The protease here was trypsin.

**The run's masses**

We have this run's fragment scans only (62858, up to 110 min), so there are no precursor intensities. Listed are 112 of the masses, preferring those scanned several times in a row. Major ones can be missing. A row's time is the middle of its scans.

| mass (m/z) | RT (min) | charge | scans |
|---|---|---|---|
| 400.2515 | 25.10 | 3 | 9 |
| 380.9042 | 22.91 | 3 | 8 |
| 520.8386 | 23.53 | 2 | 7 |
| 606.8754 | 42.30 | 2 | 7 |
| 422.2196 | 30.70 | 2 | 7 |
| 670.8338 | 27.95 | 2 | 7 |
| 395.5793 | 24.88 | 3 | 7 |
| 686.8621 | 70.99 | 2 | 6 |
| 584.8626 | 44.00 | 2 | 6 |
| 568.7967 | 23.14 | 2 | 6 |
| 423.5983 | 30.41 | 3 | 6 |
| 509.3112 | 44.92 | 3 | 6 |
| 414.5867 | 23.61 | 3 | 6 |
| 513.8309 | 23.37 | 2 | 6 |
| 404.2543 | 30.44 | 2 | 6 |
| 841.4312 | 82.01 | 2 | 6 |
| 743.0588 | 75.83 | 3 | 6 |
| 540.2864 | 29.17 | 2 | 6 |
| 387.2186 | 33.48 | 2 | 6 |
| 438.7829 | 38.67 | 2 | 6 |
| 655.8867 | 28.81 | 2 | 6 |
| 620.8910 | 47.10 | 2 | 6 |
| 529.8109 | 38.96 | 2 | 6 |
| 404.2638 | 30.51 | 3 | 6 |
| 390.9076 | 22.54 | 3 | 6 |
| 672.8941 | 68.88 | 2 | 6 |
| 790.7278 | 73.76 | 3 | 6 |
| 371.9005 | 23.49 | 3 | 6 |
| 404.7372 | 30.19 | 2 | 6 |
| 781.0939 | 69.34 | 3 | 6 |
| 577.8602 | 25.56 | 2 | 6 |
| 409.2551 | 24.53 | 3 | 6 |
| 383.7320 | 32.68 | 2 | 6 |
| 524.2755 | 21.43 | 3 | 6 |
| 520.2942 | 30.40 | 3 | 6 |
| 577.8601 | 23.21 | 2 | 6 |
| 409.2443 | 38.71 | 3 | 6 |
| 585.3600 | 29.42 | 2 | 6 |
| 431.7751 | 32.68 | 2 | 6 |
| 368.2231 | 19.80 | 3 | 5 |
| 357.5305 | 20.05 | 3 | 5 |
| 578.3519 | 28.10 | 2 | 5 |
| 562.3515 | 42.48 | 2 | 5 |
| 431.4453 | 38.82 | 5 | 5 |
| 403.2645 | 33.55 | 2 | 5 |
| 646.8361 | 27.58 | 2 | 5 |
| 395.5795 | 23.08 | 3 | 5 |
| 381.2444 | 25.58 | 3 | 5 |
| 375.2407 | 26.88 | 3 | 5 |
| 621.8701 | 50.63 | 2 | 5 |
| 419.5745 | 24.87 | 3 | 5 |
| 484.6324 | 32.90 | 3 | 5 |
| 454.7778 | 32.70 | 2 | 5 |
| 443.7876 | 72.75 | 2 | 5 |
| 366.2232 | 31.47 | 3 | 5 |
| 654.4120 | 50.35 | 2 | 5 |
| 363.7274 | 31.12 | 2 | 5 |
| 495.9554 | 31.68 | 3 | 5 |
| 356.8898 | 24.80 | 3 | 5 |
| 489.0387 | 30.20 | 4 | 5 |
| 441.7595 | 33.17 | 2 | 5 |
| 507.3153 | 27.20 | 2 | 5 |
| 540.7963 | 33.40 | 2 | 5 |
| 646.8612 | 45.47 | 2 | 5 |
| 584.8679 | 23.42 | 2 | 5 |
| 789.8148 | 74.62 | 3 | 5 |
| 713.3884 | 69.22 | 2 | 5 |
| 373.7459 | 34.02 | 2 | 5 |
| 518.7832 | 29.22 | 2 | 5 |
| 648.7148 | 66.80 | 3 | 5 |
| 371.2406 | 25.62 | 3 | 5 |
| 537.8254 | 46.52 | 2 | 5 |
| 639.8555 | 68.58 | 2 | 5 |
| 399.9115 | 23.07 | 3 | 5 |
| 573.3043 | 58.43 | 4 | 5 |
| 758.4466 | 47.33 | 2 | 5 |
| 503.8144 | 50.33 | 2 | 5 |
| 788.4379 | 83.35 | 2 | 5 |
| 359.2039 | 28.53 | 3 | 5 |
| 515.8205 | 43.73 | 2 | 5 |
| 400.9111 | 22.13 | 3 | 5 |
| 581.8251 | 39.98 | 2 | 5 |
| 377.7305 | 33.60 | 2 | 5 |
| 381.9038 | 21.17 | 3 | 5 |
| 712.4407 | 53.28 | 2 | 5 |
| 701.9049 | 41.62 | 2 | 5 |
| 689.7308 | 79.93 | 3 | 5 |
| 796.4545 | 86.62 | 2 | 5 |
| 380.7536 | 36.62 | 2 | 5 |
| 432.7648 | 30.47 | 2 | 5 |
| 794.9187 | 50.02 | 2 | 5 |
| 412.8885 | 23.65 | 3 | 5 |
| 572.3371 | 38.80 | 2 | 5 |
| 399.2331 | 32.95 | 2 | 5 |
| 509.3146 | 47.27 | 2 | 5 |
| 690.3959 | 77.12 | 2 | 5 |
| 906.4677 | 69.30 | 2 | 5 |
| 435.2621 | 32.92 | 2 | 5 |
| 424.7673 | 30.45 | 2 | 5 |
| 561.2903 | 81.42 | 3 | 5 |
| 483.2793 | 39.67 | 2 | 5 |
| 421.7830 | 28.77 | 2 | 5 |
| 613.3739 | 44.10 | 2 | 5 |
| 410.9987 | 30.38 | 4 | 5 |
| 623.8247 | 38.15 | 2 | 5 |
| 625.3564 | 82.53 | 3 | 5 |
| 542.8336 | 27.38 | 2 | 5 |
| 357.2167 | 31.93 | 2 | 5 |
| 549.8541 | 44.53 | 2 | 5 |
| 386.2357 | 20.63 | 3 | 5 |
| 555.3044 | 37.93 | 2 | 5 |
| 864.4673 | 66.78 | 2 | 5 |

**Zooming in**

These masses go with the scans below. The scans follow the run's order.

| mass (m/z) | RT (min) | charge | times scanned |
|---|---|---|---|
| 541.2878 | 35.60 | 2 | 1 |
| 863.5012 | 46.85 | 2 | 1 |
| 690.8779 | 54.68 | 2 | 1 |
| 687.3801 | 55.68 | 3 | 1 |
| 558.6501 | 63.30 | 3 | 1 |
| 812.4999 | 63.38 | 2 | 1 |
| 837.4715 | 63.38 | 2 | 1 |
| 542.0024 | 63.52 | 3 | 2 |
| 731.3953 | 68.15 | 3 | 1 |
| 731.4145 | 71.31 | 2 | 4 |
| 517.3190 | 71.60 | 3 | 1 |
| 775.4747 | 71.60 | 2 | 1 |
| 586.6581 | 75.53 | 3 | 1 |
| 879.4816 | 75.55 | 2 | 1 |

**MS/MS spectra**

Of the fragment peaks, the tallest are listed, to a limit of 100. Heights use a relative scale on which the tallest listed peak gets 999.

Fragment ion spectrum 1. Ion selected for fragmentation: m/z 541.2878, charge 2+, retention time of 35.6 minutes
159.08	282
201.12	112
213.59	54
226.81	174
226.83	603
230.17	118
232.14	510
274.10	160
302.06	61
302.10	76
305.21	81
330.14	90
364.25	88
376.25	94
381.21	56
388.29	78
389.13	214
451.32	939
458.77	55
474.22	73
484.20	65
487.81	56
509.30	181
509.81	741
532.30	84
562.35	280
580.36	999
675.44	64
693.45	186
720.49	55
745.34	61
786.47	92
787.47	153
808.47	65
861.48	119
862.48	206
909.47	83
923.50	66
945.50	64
Explained peaks:
159.08,b2+
274.10,b3+
302.10,int(ADD)
305.21,cleaved tag
389.13,b4+
451.32,y1+
484.20,b5-H2O+
562.35,y2-H2O+
580.36,y2+
675.44,y3-H2O+
693.45,y3+
808.47,y4+
923.50,y5+
Proposed peptide: SADDLEK(+304.21)
How sure: near certain, 99%

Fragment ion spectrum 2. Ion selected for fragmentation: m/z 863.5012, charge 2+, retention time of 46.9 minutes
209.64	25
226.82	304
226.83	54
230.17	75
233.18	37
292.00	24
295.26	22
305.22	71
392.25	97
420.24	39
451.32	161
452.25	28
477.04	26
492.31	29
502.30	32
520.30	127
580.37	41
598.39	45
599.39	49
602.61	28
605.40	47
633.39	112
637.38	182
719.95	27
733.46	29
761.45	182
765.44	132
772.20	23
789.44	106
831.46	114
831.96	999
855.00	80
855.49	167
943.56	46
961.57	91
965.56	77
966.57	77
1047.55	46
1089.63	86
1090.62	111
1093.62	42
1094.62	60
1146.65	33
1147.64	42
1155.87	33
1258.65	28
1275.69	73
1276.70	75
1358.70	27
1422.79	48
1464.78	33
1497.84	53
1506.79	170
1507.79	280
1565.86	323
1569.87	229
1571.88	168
Explained peaks:
305.22,cleaved tag
392.25,b1+
451.32,y1+
492.31,a2+
502.30,b2-H2O+
520.30,b2+
580.37,y2+
605.40,a3+
633.39,b3+
637.38,y3+
761.45,b4+
765.44,y4+
855.00,p-NH3++
943.56,b6-H2O+
961.57,b6+
965.56,y6+
966.57,y6+ isotope
1089.63,b7+
1093.62,y7+
1146.65,b8+
1258.65,b9-NH3+
1275.69,b9+
Proposed peptide: (+304.21)-SQLQTVQGEK(+304.21)
How sure: near certain, 99%

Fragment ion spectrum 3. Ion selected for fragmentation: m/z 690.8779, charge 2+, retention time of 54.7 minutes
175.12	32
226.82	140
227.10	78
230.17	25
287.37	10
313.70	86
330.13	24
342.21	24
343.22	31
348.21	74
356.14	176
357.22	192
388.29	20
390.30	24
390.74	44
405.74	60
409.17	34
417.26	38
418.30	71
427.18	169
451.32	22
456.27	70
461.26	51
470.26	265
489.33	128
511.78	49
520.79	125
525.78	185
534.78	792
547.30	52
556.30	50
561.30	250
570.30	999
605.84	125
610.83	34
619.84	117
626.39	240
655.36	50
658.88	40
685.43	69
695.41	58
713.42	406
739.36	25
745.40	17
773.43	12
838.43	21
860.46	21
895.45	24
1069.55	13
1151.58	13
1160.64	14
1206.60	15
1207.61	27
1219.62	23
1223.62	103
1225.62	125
Explained peaks:
175.12,y1+
739.36,b4+
773.43,y7+
838.43,b5+
860.46,y8+
895.45,b6+
Proposed peptide: (+304.21)-SESMVGPLTR
How sure: likely, 80%

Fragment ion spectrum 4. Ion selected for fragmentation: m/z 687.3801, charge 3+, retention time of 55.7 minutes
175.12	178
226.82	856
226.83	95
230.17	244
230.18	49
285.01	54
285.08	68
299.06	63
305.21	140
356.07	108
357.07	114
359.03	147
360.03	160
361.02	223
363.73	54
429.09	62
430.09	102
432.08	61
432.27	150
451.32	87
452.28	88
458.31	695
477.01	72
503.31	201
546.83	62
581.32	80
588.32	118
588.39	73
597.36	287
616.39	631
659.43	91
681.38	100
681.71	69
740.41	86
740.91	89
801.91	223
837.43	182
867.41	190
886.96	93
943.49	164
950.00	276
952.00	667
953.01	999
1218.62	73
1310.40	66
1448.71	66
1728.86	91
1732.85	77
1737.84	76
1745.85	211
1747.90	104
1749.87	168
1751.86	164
Explained peaks:
175.12,y1+
305.21,cleaved tag
452.28,b1+
458.31,y4+
546.83,y7++
581.32,b2+
597.36,y8++
681.38,p-H2O+++
681.71,p-NH3+++
740.41,y11++
740.91,y11++ isotope
801.91,b9++
837.43,b10++
867.41,b5+
886.96,b11++
Proposed peptide: (+304.21)-FEGNDTSK(+304.21)DAVLR
How sure: near certain, 99%

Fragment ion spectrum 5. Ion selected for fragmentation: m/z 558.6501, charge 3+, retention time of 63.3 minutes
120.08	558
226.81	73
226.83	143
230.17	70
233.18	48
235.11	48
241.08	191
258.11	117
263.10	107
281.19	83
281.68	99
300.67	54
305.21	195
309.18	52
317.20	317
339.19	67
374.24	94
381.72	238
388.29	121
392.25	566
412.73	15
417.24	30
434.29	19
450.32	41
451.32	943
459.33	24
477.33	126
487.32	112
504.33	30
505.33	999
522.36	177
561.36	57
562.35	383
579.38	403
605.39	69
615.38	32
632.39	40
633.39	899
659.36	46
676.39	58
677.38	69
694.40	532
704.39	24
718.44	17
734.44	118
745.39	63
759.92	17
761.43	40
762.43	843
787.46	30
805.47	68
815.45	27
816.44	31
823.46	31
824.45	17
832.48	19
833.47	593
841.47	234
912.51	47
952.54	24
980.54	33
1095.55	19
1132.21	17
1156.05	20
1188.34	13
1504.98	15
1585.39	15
Explained peaks:
120.08,imm(F)
235.11,int(FD-CO)
258.11,int(QE)
263.10,int(FD)
281.68,y2-NH3++
305.21,cleaved tag
339.19,y3-NH3++
392.25,b1+
412.73,y4-NH3++
434.29,y1-NH3+
451.32,y1+
477.33,a2+
487.32,b2-H2O+
505.33,b2+
561.36,y2-H2O+
562.35,y2-NH3+
579.38,y2+
605.39,a3+
615.38,b3-H2O+
633.39,b3+
676.39,y3-H2O+
677.38,y3-NH3+
694.40,y3+
734.44,a4+
762.43,b4+
805.47,a5+
815.45,b5-H2O+
816.44,b5-NH3+
823.46,y4-H2O+
824.45,y4-NH3+
833.47,b5+
841.47,y4+
912.51,y5+
952.54,a6+
980.54,b6+
1095.55,b7+
Proposed peptide: (+304.21)-SIQEAFDQK(+304.21)
How sure: near certain, 99%

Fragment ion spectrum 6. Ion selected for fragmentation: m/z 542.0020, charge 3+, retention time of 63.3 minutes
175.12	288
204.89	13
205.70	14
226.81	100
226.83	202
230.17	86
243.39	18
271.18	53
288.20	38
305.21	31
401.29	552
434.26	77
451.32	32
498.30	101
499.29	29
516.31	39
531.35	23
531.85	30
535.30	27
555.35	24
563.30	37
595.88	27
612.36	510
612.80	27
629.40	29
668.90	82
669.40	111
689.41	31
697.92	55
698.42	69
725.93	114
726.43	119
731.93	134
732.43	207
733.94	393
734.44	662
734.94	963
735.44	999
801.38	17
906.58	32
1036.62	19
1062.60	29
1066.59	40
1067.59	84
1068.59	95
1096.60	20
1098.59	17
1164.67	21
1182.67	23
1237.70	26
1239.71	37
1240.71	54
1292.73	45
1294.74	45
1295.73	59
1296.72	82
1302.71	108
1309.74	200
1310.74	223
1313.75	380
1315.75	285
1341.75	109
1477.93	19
Explained peaks:
175.12,y1+
271.18,y2-NH3+
288.20,y2+
305.21,cleaved tag
401.29,y3+
434.26,b1+
498.30,b3++
499.29,y4-NH3+
516.31,y4+
531.35,y6++
531.85,y6++ isotope
563.30,b2+
595.88,y7++
612.36,b5++
629.40,y5+
668.90,b6++
669.40,b6++ isotope
Proposed peptide: (+304.21)-EEK(+304.21)LDILR
How sure: near certain, 99%

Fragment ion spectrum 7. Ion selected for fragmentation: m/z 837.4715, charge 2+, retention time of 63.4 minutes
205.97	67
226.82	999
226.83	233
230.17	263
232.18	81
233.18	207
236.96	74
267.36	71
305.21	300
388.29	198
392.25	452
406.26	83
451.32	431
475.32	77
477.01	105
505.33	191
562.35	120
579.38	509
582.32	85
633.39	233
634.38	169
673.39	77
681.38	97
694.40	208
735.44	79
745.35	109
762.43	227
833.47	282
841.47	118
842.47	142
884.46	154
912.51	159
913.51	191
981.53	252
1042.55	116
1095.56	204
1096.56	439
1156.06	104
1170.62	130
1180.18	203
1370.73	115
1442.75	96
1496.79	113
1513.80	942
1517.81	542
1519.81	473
The same neutral mass as scan 5, in a different charge state and at about the same time. Shared peaks include scan 5's b4+, b5+, b7+, y1+, y2+, y3+, y4+ and y5+.
Explained peaks:
305.21,cleaved tag
392.25,b1+
451.32,y1+
505.33,b2+
562.35,y2-NH3+
579.38,y2+
633.39,b3+
694.40,y3+
762.43,b4+
833.47,b5+
841.47,y4+
912.51,y5+
1095.56,b7+
Proposed peptide: (+304.21)-SIQEAFDQK(+304.21)
How sure: near certain, 99%

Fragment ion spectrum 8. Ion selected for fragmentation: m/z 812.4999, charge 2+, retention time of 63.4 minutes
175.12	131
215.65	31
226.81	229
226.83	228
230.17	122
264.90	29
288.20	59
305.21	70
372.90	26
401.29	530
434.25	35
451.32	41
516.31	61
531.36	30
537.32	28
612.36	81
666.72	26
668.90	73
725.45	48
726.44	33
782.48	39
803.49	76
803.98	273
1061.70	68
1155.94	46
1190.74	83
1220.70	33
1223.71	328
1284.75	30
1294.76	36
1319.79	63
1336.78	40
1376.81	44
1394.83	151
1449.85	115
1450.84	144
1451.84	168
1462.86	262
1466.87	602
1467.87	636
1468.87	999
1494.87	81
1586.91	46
Same neutral mass as scan 6, in a different charge state and at about the same time. The peaks in common include that scan's b1+, b5++, b6++, y1+, y2+, y3+, y4+ and y6++.
Explained peaks:
175.12,y1+
288.20,y2+
305.21,cleaved tag
401.29,y3+
434.25,b1+
516.31,y4+
531.36,y6++
612.36,b5++
668.90,b6++
725.45,b7++
803.49,p-H2O++
803.98,p-NH3++
1061.70,y6+
1190.74,y7+
1223.71,b5+
1336.78,b6+
Proposed peptide: (+304.21)-EEK(+304.21)LDILR
How sure: near certain, 99%

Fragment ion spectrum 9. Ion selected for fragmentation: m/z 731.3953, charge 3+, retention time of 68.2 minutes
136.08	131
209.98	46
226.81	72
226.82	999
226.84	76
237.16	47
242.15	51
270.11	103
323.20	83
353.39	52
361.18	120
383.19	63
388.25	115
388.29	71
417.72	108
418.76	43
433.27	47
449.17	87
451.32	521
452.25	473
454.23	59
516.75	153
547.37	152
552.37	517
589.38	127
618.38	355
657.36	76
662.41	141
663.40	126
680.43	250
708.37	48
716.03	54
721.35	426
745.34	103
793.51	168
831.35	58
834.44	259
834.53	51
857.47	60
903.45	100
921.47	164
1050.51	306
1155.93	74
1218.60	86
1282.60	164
Explained peaks:
136.08,imm(Y)
242.15,int(IQ)
270.11,int(PGD)
383.19,int(PGDL)
388.25,y4-H2O++
451.32,y1+
452.25,b1+
552.37,y2+
657.36,b4-CH4SO+
662.41,y3-H2O+
663.40,y3-NH3+
680.43,y3+
721.35,b4+
793.51,y4+
834.44,b5+
857.47,b6-CH4SO+
903.45,b6-H2O+
921.47,b6+
1050.51,b7+
1282.60,b9-H2O+
Proposed peptide: (+304.21)-M(+15.99)PGDLSEYSVIQTK(+304.21)
How sure: near certain, 99%

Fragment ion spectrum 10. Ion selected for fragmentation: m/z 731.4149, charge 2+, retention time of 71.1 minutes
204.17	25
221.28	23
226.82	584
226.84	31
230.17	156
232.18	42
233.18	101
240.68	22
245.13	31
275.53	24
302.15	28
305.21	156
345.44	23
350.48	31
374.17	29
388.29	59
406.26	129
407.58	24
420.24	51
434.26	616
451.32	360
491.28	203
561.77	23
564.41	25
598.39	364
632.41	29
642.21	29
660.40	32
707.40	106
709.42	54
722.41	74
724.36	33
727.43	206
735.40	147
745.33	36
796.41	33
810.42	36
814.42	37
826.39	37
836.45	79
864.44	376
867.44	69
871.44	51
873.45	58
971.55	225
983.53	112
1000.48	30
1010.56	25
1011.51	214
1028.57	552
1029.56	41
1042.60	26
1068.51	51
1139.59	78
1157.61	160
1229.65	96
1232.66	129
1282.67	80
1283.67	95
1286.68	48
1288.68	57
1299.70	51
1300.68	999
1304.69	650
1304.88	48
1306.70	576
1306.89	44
Explained peaks:
302.15,int(GPF)
305.21,cleaved tag
374.17,int(PFE)
406.26,a1+
434.26,b1+
451.32,y1+
491.28,b2+
598.39,y2+
707.40,a4+
709.42,y3-H2O+
722.41,p-H2O++
727.43,y3+
735.40,b4+
836.45,a5+
864.44,b5+
971.55,y5+
1010.56,y6-H2O+
1011.51,b6+
1028.57,y6+
Proposed peptide: (+304.21)-EGPFEFK(+304.21)
How sure: near certain, 98%

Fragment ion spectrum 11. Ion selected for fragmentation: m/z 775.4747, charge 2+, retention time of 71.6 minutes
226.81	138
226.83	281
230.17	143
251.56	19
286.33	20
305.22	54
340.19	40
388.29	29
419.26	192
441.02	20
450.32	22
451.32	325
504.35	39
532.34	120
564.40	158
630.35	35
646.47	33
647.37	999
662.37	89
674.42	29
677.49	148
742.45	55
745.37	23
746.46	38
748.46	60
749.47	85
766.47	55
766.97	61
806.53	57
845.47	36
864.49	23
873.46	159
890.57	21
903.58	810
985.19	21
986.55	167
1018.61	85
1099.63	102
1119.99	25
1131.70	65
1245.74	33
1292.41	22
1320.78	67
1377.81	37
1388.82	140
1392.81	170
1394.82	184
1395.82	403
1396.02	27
Explained peaks:
305.22,cleaved tag
340.19,int(PEL)
419.26,b1+
451.32,y1+
504.35,a2+
532.34,b2+
564.40,y2+
630.35,b3-NH3+
647.37,b3+
677.49,y3+
766.47,p-H2O++
766.97,p-NH3++
806.53,y4+
845.47,a5+
873.46,b5+
903.58,y5+
986.55,b6+
1018.61,y6+
1099.63,b7+
1131.70,y7+
Proposed peptide: (+304.21)-NLDPELLK(+304.21)
How sure: near certain, 99%

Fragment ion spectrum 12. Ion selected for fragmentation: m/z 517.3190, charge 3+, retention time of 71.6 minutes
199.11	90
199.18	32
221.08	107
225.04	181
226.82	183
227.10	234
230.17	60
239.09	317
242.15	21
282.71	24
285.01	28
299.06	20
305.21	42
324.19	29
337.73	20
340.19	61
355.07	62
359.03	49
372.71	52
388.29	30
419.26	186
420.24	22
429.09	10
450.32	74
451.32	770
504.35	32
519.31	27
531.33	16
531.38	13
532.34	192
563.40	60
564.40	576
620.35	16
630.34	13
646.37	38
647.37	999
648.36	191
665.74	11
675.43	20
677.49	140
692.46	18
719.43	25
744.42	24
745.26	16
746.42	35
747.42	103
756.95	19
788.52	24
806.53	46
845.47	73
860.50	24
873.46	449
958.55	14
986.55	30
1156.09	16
Same neutral mass as scan 11, in a different charge state and at about the same time. The peaks in common include scan 11's b2+, b3+, b5+, b6+, y1+, y2+, y3+ and y4+.
Explained peaks:
199.11,int(PE-CO)
227.10,int(PE)
282.71,y2++
305.21,cleaved tag
340.19,int(PEL)
419.26,b1+
451.32,y1+
504.35,a2+
532.34,b2+
564.40,y2+
630.34,b3-NH3+
647.37,b3+
677.49,y3+
744.42,b4+
788.52,y4-H2O+
806.53,y4+
845.47,a5+
873.46,b5+
958.55,a6+
986.55,b6+
Proposed peptide: (+304.21)-NLDPELLK(+304.21)
How sure: near certain, 99%

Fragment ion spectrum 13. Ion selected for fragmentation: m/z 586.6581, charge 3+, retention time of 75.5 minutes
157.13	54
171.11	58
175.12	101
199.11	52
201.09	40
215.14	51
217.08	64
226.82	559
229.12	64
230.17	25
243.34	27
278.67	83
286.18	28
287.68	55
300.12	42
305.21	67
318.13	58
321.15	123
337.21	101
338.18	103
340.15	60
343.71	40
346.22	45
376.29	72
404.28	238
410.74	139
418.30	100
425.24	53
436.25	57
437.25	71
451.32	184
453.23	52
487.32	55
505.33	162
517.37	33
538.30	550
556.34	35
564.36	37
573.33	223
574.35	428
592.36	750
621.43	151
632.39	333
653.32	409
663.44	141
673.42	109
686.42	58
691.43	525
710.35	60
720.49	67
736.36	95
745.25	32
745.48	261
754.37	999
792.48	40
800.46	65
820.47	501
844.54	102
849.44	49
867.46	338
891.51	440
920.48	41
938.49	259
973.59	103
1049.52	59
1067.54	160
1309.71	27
Explained peaks:
175.12,y1+
201.09,int(EA)
215.14,int(IT)
217.08,int(TD)
229.12,int(VE)
286.18,int(AIT)
300.12,int(TDT-H2O)
305.21,cleaved tag
318.13,int(TDT)
321.15,y2-NH3+
338.18,y2+
376.29,a1+
404.28,b1+
437.25,y3+
487.32,b2-H2O+
505.33,b2+
538.30,y4+
564.36,a3+
574.35,b3-H2O+
592.36,b3+
653.32,y5+
663.44,a4+
673.42,b4-H2O+
691.43,b4+
736.36,y6-H2O+
754.37,y6+
792.48,a5+
820.47,b5+
849.44,y7-H2O+
867.46,y7+
891.51,b6+
920.48,y8-H2O+
938.49,y8+
1049.52,y9-H2O+
1067.54,y9+
Proposed peptide: (+304.21)-VTSVEAITDTVYR
How sure: near certain, 99%

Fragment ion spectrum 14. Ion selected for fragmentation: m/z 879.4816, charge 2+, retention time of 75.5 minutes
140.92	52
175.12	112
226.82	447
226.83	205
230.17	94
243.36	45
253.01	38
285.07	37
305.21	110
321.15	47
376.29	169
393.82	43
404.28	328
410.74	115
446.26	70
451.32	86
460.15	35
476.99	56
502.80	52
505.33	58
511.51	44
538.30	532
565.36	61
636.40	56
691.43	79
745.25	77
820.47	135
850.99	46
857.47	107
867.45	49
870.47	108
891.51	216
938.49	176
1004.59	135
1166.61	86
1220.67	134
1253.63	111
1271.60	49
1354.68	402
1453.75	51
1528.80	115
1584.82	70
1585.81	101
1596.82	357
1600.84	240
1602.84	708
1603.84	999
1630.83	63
Same neutral mass as scan 13, in a different charge state and at about the same time. Recurring here: scan 13's b2+, b4+, b5+, b6+, y1+, y4+, y7+ and y8+.
Explained peaks:
175.12,y1+
305.21,cleaved tag
321.15,y2-NH3+
376.29,a1+
404.28,b1+
505.33,b2+
538.30,y4+
691.43,b4+
820.47,b5+
867.45,y7+
870.47,p-H2O++
891.51,b6+
938.49,y8+
1004.59,b7+
1166.61,y10+
1220.67,b9+
1253.63,y11+
1354.68,y12+
Proposed peptide: (+304.21)-VTSVEAITDTVYR
How sure: near certain, 99%

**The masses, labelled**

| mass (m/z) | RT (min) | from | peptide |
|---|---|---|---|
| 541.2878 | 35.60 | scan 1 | SADDLEK(+304.21) |
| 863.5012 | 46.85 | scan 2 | (+304.21)-SQLQTVQGEK(+304.21) |
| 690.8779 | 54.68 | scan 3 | (+304.21)-SESMVGPLTR (uncertain) |
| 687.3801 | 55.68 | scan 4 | (+304.21)-FEGNDTSK(+304.21)DAVLR |
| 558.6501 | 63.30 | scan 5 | (+304.21)-SIQEAFDQK(+304.21) |
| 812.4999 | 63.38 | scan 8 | (+304.21)-EEK(+304.21)LDILR |
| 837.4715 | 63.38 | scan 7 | (+304.21)-SIQEAFDQK(+304.21) |
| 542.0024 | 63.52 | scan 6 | (+304.21)-EEK(+304.21)LDILR |
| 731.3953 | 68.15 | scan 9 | (+304.21)-M(+15.99)PGDLSEYSVIQTK(+304.21) |
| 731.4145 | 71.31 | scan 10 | (+304.21)-EGPFEFK(+304.21) |
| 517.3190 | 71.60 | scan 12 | (+304.21)-NLDPELLK(+304.21) |
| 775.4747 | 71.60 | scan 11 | (+304.21)-NLDPELLK(+304.21) |
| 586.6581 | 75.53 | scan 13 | (+304.21)-VTSVEAITDTVYR |
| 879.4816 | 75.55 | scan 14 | (+304.21)-VTSVEAITDTVYR |